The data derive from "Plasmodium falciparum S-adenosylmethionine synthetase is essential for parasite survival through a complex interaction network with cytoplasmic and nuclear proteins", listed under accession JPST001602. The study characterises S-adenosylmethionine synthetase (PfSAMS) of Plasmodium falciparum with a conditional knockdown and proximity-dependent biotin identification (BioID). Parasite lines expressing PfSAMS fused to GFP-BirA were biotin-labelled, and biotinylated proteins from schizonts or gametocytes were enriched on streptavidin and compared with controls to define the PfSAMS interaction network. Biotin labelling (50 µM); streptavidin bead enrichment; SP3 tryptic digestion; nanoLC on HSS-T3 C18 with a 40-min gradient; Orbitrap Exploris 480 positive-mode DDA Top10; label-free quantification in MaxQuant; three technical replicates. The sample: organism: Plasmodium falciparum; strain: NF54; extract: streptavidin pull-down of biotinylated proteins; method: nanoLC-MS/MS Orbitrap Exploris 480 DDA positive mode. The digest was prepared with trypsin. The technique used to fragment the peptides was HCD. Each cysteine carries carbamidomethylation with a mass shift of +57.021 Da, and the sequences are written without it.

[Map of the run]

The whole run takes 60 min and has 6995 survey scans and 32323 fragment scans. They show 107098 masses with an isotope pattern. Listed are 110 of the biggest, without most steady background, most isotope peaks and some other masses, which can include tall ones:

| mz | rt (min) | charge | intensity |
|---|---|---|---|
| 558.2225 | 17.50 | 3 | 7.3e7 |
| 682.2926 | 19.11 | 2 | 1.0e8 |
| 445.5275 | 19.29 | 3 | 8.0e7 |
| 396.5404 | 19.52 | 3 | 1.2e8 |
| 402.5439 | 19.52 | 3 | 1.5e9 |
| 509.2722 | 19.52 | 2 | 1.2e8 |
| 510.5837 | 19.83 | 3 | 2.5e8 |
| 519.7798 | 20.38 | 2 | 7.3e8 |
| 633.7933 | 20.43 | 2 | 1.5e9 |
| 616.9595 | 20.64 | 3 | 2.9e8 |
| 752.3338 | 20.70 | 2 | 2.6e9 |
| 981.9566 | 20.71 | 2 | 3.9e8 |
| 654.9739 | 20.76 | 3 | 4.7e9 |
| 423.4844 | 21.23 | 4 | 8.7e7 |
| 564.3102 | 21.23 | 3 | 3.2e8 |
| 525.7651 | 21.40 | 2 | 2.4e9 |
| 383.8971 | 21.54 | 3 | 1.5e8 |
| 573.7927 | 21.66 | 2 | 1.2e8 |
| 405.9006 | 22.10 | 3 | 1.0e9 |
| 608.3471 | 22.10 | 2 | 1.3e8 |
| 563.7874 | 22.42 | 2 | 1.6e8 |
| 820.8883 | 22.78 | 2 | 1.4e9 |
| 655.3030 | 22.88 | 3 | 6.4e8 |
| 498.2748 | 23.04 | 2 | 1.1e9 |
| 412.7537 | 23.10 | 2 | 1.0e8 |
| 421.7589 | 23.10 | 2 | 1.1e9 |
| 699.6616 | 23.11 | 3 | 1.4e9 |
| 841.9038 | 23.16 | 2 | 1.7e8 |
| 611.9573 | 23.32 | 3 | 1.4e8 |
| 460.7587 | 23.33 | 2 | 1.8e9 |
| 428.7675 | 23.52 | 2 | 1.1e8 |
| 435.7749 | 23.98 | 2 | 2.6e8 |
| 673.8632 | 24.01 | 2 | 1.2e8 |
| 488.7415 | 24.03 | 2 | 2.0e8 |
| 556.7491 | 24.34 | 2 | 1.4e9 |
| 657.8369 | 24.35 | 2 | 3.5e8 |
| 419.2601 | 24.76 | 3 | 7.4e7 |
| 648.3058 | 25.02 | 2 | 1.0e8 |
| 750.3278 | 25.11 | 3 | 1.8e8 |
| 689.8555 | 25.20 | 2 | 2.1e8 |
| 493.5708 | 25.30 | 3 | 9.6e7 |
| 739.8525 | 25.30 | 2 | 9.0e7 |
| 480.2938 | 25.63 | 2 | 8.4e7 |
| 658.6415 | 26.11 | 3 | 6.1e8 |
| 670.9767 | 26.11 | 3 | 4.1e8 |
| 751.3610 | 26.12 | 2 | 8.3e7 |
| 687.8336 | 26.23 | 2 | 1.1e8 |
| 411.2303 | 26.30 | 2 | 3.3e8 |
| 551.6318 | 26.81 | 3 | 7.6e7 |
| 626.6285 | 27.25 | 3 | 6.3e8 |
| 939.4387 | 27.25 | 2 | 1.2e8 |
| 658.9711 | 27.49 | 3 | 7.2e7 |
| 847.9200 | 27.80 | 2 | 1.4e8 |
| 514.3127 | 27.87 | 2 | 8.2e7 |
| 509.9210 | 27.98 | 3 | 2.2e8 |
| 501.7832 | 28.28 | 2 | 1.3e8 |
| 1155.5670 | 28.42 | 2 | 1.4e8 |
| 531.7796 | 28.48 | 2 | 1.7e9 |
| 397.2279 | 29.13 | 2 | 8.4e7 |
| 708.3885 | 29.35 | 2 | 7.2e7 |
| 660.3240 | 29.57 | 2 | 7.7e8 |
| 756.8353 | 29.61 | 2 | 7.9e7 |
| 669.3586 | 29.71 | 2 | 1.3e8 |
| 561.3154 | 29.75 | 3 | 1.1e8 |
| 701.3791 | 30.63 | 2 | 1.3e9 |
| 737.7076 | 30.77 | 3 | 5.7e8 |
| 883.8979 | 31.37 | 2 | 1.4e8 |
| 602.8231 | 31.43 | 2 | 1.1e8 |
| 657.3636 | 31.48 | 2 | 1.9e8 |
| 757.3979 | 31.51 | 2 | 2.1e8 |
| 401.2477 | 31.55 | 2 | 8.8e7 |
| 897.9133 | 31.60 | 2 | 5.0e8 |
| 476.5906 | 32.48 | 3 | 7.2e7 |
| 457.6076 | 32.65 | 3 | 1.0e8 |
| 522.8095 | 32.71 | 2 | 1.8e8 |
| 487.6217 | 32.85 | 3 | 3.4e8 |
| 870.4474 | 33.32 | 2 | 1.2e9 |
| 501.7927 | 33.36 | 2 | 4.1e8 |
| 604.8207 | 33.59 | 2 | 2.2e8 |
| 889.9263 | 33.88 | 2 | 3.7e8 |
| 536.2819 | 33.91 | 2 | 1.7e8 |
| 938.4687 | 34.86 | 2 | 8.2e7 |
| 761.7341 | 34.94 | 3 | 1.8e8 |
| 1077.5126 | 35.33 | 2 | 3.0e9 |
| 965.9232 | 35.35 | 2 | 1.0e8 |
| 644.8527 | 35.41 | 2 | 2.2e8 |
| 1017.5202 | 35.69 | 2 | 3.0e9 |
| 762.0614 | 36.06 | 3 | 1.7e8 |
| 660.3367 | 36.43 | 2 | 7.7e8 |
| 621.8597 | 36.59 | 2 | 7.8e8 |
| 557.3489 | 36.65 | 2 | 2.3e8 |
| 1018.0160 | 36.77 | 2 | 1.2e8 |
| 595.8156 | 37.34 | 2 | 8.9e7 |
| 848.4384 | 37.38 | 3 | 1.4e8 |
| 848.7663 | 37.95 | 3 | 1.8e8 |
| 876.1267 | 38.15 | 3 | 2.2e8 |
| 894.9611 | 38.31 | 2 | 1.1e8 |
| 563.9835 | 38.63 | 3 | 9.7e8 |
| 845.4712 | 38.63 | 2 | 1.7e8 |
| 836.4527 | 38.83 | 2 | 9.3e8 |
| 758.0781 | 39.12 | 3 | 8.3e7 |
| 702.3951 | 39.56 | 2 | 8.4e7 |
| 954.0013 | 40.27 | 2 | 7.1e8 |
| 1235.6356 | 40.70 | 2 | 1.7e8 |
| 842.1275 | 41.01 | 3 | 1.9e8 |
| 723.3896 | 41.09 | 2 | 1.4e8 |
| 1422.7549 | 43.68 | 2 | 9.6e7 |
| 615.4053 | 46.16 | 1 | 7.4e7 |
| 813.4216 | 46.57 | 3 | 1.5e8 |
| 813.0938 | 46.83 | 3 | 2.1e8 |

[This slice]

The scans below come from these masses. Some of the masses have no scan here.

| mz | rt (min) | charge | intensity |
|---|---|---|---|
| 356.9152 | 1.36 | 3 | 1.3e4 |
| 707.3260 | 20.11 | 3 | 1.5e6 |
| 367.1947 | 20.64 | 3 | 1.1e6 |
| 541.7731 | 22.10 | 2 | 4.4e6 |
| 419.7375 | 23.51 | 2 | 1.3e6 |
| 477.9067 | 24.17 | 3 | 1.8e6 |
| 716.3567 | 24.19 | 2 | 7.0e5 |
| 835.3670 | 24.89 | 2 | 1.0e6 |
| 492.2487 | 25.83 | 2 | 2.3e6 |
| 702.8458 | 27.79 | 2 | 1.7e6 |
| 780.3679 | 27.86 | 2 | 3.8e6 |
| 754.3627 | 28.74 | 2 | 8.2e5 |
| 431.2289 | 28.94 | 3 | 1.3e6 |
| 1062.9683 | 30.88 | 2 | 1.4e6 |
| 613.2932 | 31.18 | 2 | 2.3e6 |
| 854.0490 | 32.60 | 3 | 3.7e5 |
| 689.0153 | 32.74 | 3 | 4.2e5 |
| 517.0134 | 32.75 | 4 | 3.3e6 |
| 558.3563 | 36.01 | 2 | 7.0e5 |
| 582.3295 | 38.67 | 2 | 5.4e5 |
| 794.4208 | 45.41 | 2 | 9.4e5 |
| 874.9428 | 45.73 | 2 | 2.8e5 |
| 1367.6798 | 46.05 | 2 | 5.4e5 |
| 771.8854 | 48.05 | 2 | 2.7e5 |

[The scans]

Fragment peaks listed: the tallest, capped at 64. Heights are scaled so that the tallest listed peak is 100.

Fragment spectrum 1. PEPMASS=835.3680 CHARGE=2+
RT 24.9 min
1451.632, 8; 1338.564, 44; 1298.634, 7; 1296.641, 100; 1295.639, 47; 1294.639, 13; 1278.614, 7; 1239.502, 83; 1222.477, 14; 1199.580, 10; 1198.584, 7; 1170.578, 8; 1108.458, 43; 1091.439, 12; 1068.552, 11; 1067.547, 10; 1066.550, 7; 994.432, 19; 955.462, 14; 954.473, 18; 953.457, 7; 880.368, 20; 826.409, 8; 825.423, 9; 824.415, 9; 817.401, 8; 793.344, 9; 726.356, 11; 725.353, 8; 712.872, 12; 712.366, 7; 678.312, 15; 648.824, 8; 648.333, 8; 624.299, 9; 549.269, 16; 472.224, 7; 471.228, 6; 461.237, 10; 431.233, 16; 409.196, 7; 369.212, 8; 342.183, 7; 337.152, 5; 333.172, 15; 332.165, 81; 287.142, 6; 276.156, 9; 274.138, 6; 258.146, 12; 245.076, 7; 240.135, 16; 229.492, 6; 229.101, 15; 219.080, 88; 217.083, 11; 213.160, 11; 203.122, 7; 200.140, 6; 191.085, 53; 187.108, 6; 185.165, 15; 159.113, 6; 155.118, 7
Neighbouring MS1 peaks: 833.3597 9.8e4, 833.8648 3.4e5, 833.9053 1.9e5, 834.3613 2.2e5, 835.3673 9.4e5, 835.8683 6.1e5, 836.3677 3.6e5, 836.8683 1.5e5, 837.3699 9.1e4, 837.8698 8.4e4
Putative IDs: {"SMIVMNNSDECIEK": "99%"}
Fragment matches: {"y_2": 276.16, "y_4": 549.27, "y_5": 678.31, "y_6": 793.34, "y_7": 880.37, "y_9": 1108.46, "y_10": 1239.50, "y_11": 1338.56, "b_2": 219.08, "b_3": 332.17, "b_4": 431.23, "y_2-H2O": 258.15, "y_9-NH3": 1091.44, "y_10-NH3": 1222.48, "a_2": 191.09, "int. IV-CO": 185.17, "int. IV": 213.16, "int. DE-CO": 217.08, "int. DE": 245.08}

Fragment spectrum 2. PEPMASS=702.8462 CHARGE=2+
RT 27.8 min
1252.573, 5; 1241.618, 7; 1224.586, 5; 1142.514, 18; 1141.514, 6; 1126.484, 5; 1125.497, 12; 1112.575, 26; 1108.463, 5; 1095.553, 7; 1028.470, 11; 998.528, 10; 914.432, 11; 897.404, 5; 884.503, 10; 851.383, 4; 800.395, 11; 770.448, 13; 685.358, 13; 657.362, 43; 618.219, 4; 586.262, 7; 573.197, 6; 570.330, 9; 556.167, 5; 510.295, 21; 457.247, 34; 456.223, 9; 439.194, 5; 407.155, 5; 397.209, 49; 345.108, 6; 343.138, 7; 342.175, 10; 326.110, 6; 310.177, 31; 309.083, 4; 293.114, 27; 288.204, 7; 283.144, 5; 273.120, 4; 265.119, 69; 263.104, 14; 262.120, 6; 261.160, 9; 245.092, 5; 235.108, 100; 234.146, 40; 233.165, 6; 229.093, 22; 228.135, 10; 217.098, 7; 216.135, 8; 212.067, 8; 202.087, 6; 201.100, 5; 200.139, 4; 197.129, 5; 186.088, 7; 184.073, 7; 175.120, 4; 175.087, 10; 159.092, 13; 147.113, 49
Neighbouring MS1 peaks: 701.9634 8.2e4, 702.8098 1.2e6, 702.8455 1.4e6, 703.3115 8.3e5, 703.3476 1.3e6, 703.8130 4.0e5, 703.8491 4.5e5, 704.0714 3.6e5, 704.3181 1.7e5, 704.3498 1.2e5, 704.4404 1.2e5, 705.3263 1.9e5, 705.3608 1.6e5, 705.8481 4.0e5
Putative IDs: {"YENNNIFIYSK": "99%"}
Fragment matches: {"y_1": 147.11, "y_2": 234.15, "y_3": 397.21, "y_4": 510.30, "y_5": 657.36, "y_6": 770.45, "y_8": 998.53, "y_9": 1112.58, "y_10": 1241.62, "b_2": 293.11, "b_3": 407.16, "y_2-H2O": 216.14, "y_9-NH3": 1095.55, "y_10-NH3": 1224.59, "b_5-NH3": 618.22, "a_2": 265.12, "int. NI-CO": 200.14, "int. NN-CO": 201.10, "int. NI": 228.14, "int. NN": 229.09, "int. IF-CO": 233.17, "int. IF": 261.16, "int. NNI": 342.18, "int. NNN": 343.14, "int. NNNI": 456.22}
Probably co-isolated: DFNNNDDIFYK, 2+, precursor 702.81. Ions: b_2 263.10, y_2 310.18, y_3 457.25, y_4 570.33, y_5 685.36, y_7 914.43, y_8 1028.47, y_9 1142.51

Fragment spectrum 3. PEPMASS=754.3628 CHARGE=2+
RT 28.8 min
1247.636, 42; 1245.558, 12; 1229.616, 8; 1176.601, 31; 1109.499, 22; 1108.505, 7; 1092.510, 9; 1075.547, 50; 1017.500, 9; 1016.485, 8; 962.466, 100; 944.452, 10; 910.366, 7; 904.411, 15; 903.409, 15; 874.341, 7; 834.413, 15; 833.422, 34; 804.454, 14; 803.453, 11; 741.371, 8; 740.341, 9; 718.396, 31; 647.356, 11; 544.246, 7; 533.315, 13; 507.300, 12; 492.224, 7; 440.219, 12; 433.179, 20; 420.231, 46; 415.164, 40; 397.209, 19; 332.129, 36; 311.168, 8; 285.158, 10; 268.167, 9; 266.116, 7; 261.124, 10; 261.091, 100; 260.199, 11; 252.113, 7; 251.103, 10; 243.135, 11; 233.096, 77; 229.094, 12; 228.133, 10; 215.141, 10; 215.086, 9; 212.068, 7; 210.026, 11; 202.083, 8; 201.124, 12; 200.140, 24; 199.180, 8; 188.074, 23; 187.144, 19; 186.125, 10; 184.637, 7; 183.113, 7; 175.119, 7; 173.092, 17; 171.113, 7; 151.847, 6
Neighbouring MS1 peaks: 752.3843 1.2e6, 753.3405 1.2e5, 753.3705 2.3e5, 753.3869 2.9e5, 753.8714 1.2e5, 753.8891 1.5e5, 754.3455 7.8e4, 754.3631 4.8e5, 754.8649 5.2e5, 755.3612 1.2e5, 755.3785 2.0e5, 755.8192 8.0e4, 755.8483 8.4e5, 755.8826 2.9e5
Putative IDs: {"MEATIEDANICLK": "99%"}
Fragment matches: {"y_2": 260.20, "y_3": 420.23, "y_4": 533.32, "y_5": 647.36, "y_6": 718.40, "y_7": 833.42, "y_8": 962.47, "y_9": 1075.55, "y_10": 1176.60, "y_11": 1247.64, "b_2": 261.09, "b_3": 332.13, "b_4": 433.18, "y_8-H2O": 944.45, "y_11-H2O": 1229.62, "b_4-H2O": 415.16, "a_2": 233.10, "int. AT": 173.09, "int. TI-CO": 187.14, "int. NI-CO": 200.14, "int. TI": 215.14, "int. NI": 228.13, "int. IE": 243.14}

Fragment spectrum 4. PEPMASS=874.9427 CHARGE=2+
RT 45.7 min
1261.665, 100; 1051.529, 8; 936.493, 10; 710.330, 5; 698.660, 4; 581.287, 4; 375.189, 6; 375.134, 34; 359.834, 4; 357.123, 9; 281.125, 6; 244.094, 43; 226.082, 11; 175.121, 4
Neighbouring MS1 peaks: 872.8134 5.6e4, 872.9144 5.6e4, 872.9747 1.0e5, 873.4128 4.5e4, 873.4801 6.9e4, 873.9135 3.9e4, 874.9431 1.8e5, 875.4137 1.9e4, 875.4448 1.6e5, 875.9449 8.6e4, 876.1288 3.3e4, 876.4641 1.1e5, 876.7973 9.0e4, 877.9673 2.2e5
Putative IDs: {"ENMIPIDLLEFCVR": "99%"}
Fragment matches: {"y_1": 175.12, "y_4": 581.29, "y_5": 710.33, "y_7": 936.49, "y_8": 1051.53, "y_10": 1261.67, "b_2": 244.09, "b_3": 375.13, "b_2-H2O": 226.08, "b_3-H2O": 357.12}

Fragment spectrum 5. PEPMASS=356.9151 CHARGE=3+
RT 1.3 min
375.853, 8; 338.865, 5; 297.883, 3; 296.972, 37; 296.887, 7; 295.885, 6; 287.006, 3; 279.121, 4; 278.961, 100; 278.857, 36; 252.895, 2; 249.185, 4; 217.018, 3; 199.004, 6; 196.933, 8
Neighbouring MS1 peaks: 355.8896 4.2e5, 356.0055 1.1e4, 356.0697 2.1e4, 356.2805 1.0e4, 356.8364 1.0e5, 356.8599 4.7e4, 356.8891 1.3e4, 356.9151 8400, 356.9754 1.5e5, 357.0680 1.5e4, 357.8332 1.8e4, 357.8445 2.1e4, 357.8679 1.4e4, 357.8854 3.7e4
Putative IDs: not identified

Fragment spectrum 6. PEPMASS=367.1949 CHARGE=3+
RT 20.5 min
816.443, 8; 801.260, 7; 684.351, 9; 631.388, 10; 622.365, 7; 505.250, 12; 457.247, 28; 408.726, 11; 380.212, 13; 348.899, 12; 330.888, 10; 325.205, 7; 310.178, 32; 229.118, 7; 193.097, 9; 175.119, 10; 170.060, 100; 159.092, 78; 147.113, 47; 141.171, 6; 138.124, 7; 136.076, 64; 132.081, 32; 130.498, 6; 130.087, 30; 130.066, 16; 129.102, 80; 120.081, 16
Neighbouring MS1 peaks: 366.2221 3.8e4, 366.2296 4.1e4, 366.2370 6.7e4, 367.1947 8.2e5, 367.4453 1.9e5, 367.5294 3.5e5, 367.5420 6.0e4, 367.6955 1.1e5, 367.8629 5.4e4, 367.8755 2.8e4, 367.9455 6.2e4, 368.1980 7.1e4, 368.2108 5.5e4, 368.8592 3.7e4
Putative IDs: {"WPGHNVVYK": "99%"}
Fragment matches: {"y_1": 147.11, "y_2": 310.18, "y_5": 622.37, "y_6++": 380.21, "y_7": 816.44, "y_7++": 408.73, "y_8++": 457.25, "y_1-H2O": 129.10, "y_1-NH3": 130.09, "int. PGHNV": 505.25, "immonium Y": 136.08, "immonium W": 159.09}

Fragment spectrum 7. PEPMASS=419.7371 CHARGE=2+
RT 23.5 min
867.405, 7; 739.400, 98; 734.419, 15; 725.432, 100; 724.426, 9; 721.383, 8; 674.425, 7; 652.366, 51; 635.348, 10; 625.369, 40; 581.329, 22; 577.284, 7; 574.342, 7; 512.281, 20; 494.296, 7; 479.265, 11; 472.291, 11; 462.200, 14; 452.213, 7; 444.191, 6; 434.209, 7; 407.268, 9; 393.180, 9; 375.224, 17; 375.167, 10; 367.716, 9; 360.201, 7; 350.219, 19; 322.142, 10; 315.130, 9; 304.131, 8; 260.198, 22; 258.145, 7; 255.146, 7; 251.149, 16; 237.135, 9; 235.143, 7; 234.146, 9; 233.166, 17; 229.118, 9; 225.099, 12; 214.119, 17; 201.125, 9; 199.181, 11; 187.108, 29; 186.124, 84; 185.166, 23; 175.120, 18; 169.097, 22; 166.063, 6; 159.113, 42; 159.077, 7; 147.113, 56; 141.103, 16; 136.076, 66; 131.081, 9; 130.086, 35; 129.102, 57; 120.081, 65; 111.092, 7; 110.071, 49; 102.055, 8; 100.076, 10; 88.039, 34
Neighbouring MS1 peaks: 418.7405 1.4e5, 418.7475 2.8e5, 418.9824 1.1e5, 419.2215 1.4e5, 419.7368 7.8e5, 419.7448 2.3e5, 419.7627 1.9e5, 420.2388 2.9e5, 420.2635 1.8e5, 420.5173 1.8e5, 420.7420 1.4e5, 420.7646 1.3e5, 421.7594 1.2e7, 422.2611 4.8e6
Putative IDs: {"VSASSFIK": "99%"}
Fragment matches: {"y_1": 147.11, "y_2": 260.20, "y_3": 407.27, "y_4": 494.30, "y_5": 581.33, "y_6": 652.37, "y_7": 739.40, "b_2": 187.11, "b_3": 258.15, "y_1-H2O": 129.10, "y_1-NH3": 130.09, "y_6-NH3": 635.35, "y_7-H2O": 721.38, "b_2-H2O": 169.10, "a_2": 159.11, "int. SSF-H2O": 304.13, "int. SSF": 322.14, "int. ASSF": 393.18, "immonium F": 120.08}

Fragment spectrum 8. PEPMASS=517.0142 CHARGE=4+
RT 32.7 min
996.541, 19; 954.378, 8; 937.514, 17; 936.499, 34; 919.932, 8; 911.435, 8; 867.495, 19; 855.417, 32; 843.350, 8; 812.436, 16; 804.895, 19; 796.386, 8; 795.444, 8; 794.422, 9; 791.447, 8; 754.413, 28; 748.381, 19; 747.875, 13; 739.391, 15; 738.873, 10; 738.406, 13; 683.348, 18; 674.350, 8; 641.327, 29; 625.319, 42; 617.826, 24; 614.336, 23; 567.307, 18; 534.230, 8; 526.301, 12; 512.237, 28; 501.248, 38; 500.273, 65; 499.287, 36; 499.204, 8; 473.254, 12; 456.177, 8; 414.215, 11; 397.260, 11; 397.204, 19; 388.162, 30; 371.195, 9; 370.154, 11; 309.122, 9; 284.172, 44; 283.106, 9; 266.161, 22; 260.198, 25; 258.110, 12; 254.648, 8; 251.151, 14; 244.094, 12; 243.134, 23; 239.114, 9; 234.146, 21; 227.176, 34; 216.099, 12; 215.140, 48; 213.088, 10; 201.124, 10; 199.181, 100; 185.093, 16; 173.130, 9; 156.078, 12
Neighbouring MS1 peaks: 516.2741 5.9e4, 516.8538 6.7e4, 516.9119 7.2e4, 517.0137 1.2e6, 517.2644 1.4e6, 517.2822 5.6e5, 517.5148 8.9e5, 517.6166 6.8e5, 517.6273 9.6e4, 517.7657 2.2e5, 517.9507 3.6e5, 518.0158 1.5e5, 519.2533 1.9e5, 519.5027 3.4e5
Putative IDs: {"ILETNEMTHEILDEIHK": "99%"}
Fragment matches: {"y_2": 284.17, "y_3": 397.26, "y_4": 526.30, "y_5": 641.33, "y_6": 754.41, "y_7": 867.50, "y_8": 996.54, "y_9++": 567.31, "y_10++": 617.83, "y_11++": 683.35, "y_12++": 747.88, "y_13++": 804.90, "y_14++": 855.42, "y_15++": 919.93, "b_2": 227.18, "y_2-H2O": 266.16, "y_4-H2O++": 254.65, "y_11-H2O++": 674.35, "y_12-H2O++": 738.87, "y_13-NH3++": 796.39, "y_15-NH3++": 911.44, "a_2": 199.18, "int. MTH": 370.15, "y_12++ iso1": 748.38}
Probably co-isolated: LSYHIPTIIDYSK, 3+, precursor 517.28. Ions: b_2 201.12, y_2 234.15, b_4 501.25, y_4 512.24, b_5 614.34, y_5 625.32, y_6 738.41, b_7 812.44

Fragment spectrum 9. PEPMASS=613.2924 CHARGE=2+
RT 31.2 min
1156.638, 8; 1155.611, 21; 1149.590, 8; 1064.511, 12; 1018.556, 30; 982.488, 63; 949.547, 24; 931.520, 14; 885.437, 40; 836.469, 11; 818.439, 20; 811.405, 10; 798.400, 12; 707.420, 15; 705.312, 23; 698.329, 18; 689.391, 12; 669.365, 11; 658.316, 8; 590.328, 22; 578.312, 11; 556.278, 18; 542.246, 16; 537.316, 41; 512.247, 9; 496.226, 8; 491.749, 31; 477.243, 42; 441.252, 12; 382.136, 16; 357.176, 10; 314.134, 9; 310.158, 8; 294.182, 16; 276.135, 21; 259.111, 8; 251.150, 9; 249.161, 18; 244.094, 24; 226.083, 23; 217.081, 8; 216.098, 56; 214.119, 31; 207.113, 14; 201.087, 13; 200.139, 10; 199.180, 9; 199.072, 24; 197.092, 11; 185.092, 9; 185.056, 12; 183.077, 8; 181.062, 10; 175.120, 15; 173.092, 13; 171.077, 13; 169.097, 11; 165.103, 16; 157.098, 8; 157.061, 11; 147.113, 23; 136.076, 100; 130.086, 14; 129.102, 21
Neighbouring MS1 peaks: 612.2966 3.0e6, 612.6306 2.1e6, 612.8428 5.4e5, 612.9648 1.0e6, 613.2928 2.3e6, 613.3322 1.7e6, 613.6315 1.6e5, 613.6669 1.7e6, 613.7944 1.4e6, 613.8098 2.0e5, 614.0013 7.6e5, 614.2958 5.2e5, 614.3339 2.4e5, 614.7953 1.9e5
Putative IDs: {"NEPSEIDFFK": "99%"}
Fragment matches: {"y_1": 147.11, "y_2": 294.18, "y_3": 441.25, "y_4": 556.28, "y_5": 669.37, "y_6": 798.40, "y_7": 885.44, "y_8": 982.49, "y_8++": 491.75, "b_2": 244.09, "y_1-H2O": 129.10, "y_1-NH3": 130.09, "b_2-H2O": 226.08, "a_2": 216.10, "int. EPS": 314.13, "int. PSEID": 542.25}
Probably co-isolated: VNIQDIHSIEVLGGSTR, 3+, precursor 613.33. Ions: y_1 175.12, b_2 214.12, y_5 477.24, y_6 590.33, y_7 689.39, y_8 818.44, y_9 931.52, y_10 1018.56, b_10 1149.59, y_11 1155.61

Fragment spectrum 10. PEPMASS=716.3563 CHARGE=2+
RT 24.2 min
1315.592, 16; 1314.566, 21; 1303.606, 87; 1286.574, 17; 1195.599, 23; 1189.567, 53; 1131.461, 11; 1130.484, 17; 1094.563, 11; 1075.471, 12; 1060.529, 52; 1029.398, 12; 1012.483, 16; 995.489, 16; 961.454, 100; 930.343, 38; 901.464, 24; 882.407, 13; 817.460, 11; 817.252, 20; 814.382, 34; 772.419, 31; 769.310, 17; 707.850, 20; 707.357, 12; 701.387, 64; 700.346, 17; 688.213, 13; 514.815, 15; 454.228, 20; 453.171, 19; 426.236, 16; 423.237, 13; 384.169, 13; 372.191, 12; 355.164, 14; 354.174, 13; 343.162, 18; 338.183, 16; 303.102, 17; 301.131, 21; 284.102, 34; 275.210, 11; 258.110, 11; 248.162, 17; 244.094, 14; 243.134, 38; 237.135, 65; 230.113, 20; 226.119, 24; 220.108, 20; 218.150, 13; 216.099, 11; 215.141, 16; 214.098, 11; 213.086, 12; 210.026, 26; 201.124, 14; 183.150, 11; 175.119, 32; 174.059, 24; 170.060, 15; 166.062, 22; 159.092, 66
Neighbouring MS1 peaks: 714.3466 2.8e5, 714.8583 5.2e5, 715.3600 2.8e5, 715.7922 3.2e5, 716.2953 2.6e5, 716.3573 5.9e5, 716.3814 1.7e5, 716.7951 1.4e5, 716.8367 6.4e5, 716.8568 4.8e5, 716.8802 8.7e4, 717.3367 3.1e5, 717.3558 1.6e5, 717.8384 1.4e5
Putative IDs: {"KNEVFNNYTFR": "99%"}
Fragment matches: {"y_1": 175.12, "y_3": 423.24, "y_5": 700.35, "y_6": 814.38, "y_7": 961.45, "y_8": 1060.53, "y_9": 1189.57, "y_10": 1303.61, "b_3": 372.19, "y_10-NH3": 1286.57, "b_2-NH3": 226.12, "b_3-H2O": 354.17, "b_3-NH3": 355.16, "b_4-NH3": 454.23, "precursor-H2O++": 707.36, "precursor-NH3++": 707.85, "int. NEV": 343.16}

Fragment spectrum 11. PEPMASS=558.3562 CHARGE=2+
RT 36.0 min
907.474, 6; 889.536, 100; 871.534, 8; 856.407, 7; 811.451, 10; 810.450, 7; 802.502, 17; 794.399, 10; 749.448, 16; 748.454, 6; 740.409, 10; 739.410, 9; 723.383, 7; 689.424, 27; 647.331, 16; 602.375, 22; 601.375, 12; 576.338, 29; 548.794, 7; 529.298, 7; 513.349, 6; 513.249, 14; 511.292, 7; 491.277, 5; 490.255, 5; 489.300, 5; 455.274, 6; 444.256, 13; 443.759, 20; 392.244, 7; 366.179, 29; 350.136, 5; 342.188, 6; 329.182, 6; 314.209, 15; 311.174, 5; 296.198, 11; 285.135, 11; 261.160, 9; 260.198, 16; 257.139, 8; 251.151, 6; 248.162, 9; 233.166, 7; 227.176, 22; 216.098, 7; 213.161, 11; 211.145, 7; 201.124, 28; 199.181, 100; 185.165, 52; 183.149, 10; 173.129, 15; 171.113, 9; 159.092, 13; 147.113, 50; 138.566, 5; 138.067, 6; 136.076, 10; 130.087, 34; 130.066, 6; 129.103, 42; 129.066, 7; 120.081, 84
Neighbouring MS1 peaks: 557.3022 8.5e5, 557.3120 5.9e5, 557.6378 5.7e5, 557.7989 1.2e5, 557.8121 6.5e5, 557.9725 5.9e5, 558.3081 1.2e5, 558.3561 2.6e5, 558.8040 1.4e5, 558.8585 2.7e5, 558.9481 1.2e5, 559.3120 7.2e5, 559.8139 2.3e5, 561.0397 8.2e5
Putative IDs: {"IISIISQLTK": "99%"}
Fragment matches: {"y_1": 147.11, "y_2": 248.16, "y_4": 489.30, "y_5": 576.34, "y_6": 689.42, "y_7": 802.50, "y_8": 889.54, "b_2": 227.18, "b_3": 314.21, "y_1-H2O": 129.10, "y_1-NH3": 130.09, "y_8-H2O": 871.53, "b_3-H2O": 296.20, "a_2": 199.18, "int. ISQ-H2O": 311.17, "int. ISQ": 329.18}

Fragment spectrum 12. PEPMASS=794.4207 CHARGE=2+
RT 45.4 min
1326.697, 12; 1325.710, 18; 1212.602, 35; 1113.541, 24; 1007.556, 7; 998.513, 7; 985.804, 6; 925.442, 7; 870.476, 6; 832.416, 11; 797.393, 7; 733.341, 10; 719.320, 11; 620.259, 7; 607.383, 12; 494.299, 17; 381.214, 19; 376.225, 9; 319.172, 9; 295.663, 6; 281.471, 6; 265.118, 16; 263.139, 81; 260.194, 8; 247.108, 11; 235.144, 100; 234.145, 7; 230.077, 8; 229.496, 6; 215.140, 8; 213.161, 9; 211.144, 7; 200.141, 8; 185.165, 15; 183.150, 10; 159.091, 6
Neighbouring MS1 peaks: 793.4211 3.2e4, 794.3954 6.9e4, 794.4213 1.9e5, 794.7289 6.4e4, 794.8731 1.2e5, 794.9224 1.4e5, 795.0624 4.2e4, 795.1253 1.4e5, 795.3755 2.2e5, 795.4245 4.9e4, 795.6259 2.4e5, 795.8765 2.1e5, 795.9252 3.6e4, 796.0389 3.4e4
Putative IDs: {"YVIVDEFDLLFSK": "99%"}
Fragment matches: {"y_2": 234.15, "y_3": 381.21, "y_4": 494.30, "y_5": 607.38, "y_8": 998.51, "y_9": 1113.54, "y_10": 1212.60, "y_11": 1325.71, "b_2": 263.14, "b_3": 376.23, "a_2": 235.14, "int. VI-CO": 185.17, "int. VI": 213.16}

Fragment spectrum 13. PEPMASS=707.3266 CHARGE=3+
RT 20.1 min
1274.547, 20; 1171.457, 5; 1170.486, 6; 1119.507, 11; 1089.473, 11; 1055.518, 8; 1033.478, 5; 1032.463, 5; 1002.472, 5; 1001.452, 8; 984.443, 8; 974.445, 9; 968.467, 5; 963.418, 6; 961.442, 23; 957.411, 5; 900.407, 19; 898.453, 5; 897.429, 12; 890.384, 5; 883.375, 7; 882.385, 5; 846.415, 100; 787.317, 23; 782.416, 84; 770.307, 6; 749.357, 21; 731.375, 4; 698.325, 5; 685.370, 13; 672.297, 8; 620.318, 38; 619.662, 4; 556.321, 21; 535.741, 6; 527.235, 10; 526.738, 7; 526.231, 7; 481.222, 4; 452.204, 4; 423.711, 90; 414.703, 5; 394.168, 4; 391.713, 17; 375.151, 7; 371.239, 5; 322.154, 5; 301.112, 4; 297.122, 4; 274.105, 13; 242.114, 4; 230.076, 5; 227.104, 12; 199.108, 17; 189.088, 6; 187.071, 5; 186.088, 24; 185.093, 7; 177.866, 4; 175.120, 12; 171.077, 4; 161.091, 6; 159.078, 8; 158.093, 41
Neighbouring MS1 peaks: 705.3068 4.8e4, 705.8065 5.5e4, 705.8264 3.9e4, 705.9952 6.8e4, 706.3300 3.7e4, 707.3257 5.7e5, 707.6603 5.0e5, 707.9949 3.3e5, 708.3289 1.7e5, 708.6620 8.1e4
Putative IDs: {"NADNKEDLTSADPEGQIM(+15.99)R": "99%"}
Fragment matches: {"y_1": 175.12, "y_2": 322.15, "y_5": 620.32, "y_6": 749.36, "y_7": 846.42, "y_7++": 423.71, "y_8": 961.44, "y_8++": 481.22, "y_9": 1032.46, "y_10": 1119.51, "b_2": 186.09, "b_3": 301.11, "b_6": 672.30, "b_7": 787.32, "b_7++": 394.17, "b_8": 900.41, "b_9": 1001.45, "b_12": 1274.55, "y_3-CH4SO": 371.24, "y_5-CH4SO": 556.32, "y_7-CH4SO": 782.42, "y_7-CH4SO++": 391.71, "y_7-H2O++": 414.70, "b_5-NH3": 526.23, "b_7-NH3": 770.31, "b_8-H2O": 882.39, "b_8-NH3": 883.38, "b_9-NH3": 984.44, "b_10-H2O++": 535.74, "a_2": 158.09, "int. SA": 159.08, "int. TS-CO": 161.09, "int. TS-H2O": 171.08, "int. AD": 187.07, "int. TS": 189.09, "int. PE-CO": 199.11, "int. PE": 227.10, "int. DN": 230.08, "int. SAD": 274.11, "int. TSAD": 375.15}

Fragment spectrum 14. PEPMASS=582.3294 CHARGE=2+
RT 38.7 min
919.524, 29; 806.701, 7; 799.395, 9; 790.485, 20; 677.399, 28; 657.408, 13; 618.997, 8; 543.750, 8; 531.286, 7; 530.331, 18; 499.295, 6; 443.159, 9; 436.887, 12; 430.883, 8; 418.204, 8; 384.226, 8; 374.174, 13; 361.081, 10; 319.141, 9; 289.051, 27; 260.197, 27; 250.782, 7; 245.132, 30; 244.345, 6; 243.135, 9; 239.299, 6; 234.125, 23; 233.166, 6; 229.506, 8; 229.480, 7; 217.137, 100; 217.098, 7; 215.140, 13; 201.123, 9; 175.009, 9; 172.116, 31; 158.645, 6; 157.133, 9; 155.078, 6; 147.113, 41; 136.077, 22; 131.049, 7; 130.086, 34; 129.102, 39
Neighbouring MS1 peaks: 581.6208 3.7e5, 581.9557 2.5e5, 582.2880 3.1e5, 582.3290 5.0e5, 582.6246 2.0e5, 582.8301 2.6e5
Putative IDs: {"MLEIFGNVIK": "99%"}
Fragment matches: {"y_1": 147.11, "y_2": 260.20, "y_5": 530.33, "y_6": 677.40, "y_7": 790.49, "y_8": 919.52, "b_2": 245.13, "b_3": 374.17, "y_1-H2O": 129.10, "y_1-NH3": 130.09, "a_2": 217.14, "int. LE-CO": 215.14, "int. LE": 243.14, "int. FGN": 319.14, "int. GNVI": 384.23}

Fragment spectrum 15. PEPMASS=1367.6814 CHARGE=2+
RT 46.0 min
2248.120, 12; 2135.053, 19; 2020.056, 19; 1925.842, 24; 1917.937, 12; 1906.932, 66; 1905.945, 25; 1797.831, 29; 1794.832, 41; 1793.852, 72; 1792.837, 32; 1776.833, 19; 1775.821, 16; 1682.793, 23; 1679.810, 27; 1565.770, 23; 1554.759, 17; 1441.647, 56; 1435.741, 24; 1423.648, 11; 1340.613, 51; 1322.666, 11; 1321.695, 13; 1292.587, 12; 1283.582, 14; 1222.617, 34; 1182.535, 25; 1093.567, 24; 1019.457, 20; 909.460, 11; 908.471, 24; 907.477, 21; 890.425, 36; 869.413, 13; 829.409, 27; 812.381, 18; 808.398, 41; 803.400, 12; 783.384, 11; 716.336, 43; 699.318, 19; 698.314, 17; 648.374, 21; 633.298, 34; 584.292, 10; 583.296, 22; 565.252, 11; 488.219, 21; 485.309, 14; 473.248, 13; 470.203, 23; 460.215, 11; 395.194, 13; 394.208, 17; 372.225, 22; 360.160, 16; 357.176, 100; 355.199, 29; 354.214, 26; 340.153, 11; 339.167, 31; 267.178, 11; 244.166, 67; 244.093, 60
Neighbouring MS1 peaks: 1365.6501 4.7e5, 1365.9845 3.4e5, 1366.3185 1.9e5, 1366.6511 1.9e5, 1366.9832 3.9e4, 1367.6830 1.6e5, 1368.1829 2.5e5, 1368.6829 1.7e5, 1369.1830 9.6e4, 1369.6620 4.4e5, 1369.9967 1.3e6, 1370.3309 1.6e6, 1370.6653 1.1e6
Putative IDs: {"ENLMLDIINNENVESVVCYIQPK": "99%"}
Fragment matches: {"y_2": 244.17, "y_3": 372.23, "y_4": 485.31, "y_5": 648.37, "y_6": 808.40, "y_7": 907.48, "y_9": 1093.57, "y_10": 1222.62, "y_11": 1321.70, "y_12": 1435.74, "y_15": 1792.84, "y_16": 1905.95, "b_2": 244.09, "b_3": 357.18, "b_4": 488.22, "b_6": 716.34, "b_7": 829.41, "y_3-H2O": 354.21, "y_3-NH3": 355.20, "y_15-NH3": 1775.82, "b_3-H2O": 339.17, "b_3-NH3": 340.15, "b_4-H2O": 470.20, "b_5-H2O": 583.30, "b_6-H2O": 698.31, "b_7-NH3": 812.38, "int. MLD": 360.16, "int. LMLD": 473.25, "y_15-NH3 iso1": 1776.83}

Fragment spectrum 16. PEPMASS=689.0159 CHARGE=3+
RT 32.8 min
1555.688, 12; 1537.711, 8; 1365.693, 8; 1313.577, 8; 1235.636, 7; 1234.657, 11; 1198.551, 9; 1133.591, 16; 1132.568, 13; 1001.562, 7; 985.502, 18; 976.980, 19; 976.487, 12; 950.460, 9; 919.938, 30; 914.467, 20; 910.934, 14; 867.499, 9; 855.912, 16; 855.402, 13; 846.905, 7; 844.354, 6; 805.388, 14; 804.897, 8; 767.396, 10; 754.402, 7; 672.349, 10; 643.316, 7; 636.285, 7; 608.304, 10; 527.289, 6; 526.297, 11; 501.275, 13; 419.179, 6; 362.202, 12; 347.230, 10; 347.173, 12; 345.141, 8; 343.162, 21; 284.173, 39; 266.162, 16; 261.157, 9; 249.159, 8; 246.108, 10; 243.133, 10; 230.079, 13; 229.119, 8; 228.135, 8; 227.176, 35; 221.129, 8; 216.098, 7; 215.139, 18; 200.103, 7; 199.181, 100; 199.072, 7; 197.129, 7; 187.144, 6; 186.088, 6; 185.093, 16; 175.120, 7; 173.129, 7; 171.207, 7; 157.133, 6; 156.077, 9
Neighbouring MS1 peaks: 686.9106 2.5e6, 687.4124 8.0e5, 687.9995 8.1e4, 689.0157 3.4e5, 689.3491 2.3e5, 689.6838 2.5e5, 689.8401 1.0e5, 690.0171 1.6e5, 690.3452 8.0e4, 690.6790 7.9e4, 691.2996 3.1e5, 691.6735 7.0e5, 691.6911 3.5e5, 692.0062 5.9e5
The same neutral mass as scan 8, at another charge and at about the same time. Recurring here: that scan's b_2, y_2, y_4, y_6, y_7, y_13++, y_14++ and y_15++.
Putative IDs: {"ILETNEMTHEILDEIHK": "99%"}
Fragment matches: {"y_2": 284.17, "y_4": 526.30, "y_6": 754.40, "y_7": 867.50, "y_9": 1133.59, "y_10": 1234.66, "y_11": 1365.69, "y_13++": 804.90, "y_14++": 855.40, "y_15++": 919.94, "y_16++": 976.49, "b_2": 227.18, "b_10": 1198.55, "y_2-H2O": 266.16, "y_14-NH3++": 846.91, "y_15-H2O++": 910.93, "a_2": 199.18, "int. LE-CO": 215.14, "int. TN": 216.10, "int. LD": 229.12, "int. LE": 243.13, "int. ETN": 345.14, "y_16++ iso1": 976.98}

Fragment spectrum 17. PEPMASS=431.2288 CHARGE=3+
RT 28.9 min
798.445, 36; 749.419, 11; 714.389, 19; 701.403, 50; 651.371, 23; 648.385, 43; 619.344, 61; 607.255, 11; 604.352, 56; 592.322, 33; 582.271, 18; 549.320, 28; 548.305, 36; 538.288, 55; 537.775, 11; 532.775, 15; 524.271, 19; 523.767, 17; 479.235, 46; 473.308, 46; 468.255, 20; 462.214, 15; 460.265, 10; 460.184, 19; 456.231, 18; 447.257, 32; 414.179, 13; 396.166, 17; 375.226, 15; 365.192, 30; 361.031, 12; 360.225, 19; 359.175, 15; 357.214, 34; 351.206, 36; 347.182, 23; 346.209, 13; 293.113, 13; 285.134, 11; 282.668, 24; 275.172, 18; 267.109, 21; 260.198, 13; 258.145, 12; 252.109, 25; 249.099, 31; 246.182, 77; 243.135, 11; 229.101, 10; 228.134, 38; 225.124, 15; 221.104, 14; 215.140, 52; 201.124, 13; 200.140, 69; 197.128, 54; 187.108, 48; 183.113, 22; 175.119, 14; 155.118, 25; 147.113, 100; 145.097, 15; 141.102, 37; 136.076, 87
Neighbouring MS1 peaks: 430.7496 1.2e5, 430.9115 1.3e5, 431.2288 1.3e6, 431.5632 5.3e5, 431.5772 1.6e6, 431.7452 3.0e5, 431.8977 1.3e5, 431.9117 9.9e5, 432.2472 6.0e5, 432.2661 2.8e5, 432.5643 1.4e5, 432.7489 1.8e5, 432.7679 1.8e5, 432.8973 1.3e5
Putative IDs: {"NIEHFLYEVK": "99%"}
Fragment matches: {"y_1": 147.11, "y_2": 246.18, "y_3": 375.23, "y_4": 538.29, "y_5": 651.37, "y_6": 798.45, "y_7++": 468.26, "y_8++": 532.78, "b_2": 228.13, "y_3-H2O": 357.21, "y_8-H2O++": 523.77, "a_2": 200.14, "int. EHF-H2O": 396.17, "int. EHF": 414.18, "immonium Y": 136.08, "y_8-H2O++ iso1": 524.27}
Probably co-isolated: NLHNLPMLNVK, 3+, precursor 431.58. Ions: y_3 360.23, b_3 365.19, y_4 473.31, b_4 479.24, b_5 592.32, y_5 604.35, y_6 701.40

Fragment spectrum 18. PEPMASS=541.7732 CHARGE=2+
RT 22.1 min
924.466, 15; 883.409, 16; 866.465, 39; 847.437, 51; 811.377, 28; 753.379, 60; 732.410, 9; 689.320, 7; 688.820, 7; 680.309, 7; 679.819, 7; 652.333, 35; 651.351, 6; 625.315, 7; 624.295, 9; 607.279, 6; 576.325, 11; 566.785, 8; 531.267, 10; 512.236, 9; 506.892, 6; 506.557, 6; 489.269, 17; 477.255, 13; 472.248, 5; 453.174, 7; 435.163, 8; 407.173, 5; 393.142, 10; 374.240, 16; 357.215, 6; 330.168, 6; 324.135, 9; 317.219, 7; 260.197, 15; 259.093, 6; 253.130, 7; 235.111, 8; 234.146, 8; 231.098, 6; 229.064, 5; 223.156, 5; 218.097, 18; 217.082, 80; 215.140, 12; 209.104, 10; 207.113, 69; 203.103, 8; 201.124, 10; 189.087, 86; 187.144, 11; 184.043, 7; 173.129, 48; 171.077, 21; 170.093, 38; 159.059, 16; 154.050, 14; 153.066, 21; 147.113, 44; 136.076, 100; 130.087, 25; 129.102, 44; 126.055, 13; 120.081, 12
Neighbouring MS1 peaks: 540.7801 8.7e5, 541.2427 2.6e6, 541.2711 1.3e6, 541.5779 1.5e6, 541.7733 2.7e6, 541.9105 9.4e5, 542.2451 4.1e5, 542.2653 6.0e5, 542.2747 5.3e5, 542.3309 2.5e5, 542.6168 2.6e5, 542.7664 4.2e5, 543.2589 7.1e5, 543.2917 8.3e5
Putative IDs: {"SELTYDNLK": "99%"}
Fragment matches: {"y_1": 147.11, "y_2": 260.20, "y_3": 374.24, "y_4": 489.27, "y_5": 652.33, "y_6": 753.38, "y_7": 866.47, "b_2": 217.08, "b_3": 330.17, "y_1-H2O": 129.10, "y_1-NH3": 130.09, "y_3-NH3": 357.22, "a_2": 189.09, "int. LT-CO": 187.14, "int. LT": 215.14, "int. YDN": 393.14, "immonium Y": 136.08}

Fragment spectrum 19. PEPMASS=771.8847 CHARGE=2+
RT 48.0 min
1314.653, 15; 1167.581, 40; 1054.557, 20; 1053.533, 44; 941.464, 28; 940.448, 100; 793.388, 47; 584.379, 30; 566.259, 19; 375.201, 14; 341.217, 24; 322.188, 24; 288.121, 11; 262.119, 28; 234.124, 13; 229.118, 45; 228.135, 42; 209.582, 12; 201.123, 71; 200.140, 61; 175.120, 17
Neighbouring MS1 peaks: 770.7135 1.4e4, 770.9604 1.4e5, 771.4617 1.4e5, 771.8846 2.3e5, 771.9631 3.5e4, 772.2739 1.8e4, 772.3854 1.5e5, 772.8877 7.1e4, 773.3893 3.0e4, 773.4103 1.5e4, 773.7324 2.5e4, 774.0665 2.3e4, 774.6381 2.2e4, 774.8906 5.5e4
Putative IDs: {"DLFNLFNLDEFR": "99%"}
Fragment matches: {"y_1": 175.12, "y_2": 322.19, "y_4": 566.26, "y_6": 793.39, "y_7": 940.45, "y_8": 1053.53, "y_9": 1167.58, "y_10": 1314.65, "b_2": 229.12, "a_2": 201.12, "int. NL-CO": 200.14, "int. NL": 228.14, "int. FN-CO": 234.12, "int. FN": 262.12, "int. LFN": 375.20}

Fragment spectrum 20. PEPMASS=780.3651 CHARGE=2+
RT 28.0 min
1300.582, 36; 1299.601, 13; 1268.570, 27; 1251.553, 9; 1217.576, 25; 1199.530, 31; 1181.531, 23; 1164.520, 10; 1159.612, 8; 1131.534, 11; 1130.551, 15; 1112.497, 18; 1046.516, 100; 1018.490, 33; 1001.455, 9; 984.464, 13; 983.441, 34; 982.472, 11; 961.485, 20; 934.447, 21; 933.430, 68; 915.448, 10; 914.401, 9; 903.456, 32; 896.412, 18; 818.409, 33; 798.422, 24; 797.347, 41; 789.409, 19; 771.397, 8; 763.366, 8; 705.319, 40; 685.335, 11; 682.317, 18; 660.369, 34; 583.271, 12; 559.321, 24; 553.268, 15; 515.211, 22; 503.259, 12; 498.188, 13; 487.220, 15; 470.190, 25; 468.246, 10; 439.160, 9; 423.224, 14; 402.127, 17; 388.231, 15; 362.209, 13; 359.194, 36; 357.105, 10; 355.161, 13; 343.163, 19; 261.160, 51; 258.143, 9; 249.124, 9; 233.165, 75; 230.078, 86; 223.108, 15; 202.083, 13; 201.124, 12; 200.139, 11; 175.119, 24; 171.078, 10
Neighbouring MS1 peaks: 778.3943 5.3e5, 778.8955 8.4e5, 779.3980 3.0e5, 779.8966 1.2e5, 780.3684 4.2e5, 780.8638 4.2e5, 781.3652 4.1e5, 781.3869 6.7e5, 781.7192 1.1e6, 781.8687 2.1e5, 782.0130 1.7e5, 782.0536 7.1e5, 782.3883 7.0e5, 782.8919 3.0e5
Putative IDs: {"DNLSSQTYEVFEK": "90%"}
Fragment matches: {"y_3": 423.22, "y_7": 915.45, "y_9": 1130.55, "y_10": 1217.58, "b_2": 230.08, "b_3": 343.16, "y_2-H2O": 258.14, "a_2": 202.08}

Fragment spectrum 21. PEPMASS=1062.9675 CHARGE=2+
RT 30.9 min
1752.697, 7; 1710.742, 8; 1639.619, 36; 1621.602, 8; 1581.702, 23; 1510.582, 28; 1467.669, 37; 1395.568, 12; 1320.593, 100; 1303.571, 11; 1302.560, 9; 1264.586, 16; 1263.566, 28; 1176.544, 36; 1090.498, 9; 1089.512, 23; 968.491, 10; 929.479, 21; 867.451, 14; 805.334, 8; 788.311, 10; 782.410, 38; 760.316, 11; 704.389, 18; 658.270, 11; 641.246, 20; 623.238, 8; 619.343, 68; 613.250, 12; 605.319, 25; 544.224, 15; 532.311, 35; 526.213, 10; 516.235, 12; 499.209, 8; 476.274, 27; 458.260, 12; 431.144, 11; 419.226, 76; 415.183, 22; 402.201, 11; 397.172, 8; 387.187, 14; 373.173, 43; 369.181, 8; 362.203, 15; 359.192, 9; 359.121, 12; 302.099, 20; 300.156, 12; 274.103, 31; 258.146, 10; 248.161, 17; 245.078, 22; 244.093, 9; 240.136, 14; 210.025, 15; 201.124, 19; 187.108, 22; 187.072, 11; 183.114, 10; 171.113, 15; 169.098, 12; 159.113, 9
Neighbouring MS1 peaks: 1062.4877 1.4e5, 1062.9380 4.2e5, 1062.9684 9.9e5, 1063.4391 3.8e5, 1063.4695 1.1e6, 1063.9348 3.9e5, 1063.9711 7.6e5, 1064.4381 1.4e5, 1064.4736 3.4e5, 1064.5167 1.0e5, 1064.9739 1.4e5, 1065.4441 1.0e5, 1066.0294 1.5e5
Putative IDs: {"LGEDENFGSSCFYSLGNTK": "99%"}
Fragment matches: {"y_2": 248.16, "y_3": 362.20, "y_4": 419.23, "y_5": 532.31, "y_6": 619.34, "y_7": 782.41, "y_8": 929.48, "y_9": 1089.51, "y_10": 1176.54, "y_11": 1263.57, "y_12": 1320.59, "y_13": 1467.67, "y_14": 1581.70, "y_15": 1710.74, "b_2": 171.11, "b_3": 300.16, "b_4": 415.18, "b_5": 544.22, "b_6": 658.27, "b_7": 805.33, "y_4-NH3": 402.20, "y_12-NH3": 1303.57, "b_4-H2O": 397.17, "b_5-H2O": 526.21, "b_6-NH3": 641.25, "b_7-NH3": 788.31, "a_4": 387.19, "a_5": 516.24, "int. SL-H2O": 183.11, "int. GE": 187.07, "int. SL": 201.12, "int. SLG-H2O": 240.14, "int. EN": 244.09, "int. ED": 245.08, "int. SLG": 258.15, "int. GED": 302.10, "int. DEN": 359.12, "int. GEDE": 431.14}

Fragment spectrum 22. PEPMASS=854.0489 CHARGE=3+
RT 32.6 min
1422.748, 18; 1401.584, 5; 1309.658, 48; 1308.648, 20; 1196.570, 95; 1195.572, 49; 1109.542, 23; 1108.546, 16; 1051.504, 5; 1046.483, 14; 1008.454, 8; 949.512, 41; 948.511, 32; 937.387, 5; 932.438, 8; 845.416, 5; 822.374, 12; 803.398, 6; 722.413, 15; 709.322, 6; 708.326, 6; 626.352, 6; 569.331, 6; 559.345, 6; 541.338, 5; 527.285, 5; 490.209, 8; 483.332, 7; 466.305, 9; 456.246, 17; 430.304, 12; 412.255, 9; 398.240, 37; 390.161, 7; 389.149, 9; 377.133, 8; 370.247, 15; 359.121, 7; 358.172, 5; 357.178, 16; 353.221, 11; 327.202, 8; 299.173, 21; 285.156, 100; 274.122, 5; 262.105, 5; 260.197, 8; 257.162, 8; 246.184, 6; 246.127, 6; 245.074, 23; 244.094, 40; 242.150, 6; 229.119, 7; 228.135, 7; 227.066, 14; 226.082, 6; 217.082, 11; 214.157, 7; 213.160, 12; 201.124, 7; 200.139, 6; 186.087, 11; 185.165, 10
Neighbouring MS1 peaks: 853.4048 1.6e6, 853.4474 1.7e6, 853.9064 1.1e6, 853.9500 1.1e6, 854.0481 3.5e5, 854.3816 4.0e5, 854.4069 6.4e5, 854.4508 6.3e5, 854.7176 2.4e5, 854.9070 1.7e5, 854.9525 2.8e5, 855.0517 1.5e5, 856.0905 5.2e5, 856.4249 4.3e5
Putative IDs: {"EDHVNLNWYDDLNDDDNNIVK": "90%"}
Fragment matches: {"y_2": 246.18, "y_8": 932.44, "y_9": 1046.48, "b_2": 245.07, "b_6": 708.33, "b_7": 822.37, "b_8": 1008.45, "b_11": 1401.58, "b_2-H2O": 227.07, "a_2": 217.08}
Probably co-isolated: VGQLISCPEYEGLIK, 2+, precursor 853.45. Ions: y_2 260.20, b_3 285.16, b_4 398.24, y_4 430.30, y_5 559.35, y_6 722.41, y_8 948.51, y_10 1195.57, y_11 1308.65

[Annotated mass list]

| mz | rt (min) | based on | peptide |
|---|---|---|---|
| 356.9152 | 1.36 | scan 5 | unknown |
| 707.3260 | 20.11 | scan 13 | NADNKEDLTSADPEGQIM(+15.99)R |
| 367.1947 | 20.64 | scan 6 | WPGHNVVYK |
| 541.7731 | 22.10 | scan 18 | SELTYDNLK |
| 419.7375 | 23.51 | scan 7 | VSASSFIK |
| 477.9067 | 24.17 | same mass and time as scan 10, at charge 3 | KNEVFNNYTFR |
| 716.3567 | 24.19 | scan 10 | KNEVFNNYTFR |
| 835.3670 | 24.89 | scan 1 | SMIVMNNSDECIEK |
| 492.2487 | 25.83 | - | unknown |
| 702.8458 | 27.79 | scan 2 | YENNNIFIYSK |
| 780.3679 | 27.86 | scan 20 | DNLSSQTYEVFEK |
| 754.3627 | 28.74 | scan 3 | MEATIEDANICLK |
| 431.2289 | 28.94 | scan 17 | NIEHFLYEVK |
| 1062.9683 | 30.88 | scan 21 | LGEDENFGSSCFYSLGNTK |
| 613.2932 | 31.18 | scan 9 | NEPSEIDFFK |
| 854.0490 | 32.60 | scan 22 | EDHVNLNWYDDLNDDDNNIVK |
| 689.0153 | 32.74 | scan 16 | ILETNEMTHEILDEIHK |
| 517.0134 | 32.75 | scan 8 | ILETNEMTHEILDEIHK |
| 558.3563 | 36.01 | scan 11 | IISIISQLTK |
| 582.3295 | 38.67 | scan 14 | MLEIFGNVIK |
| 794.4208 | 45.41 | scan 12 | YVIVDEFDLLFSK |
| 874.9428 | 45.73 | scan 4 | ENMIPIDLLEFCVR |
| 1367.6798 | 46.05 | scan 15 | ENLMLDIINNENVESVVCYIQPK |
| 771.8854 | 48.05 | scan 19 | DLFNLFNLDEFR |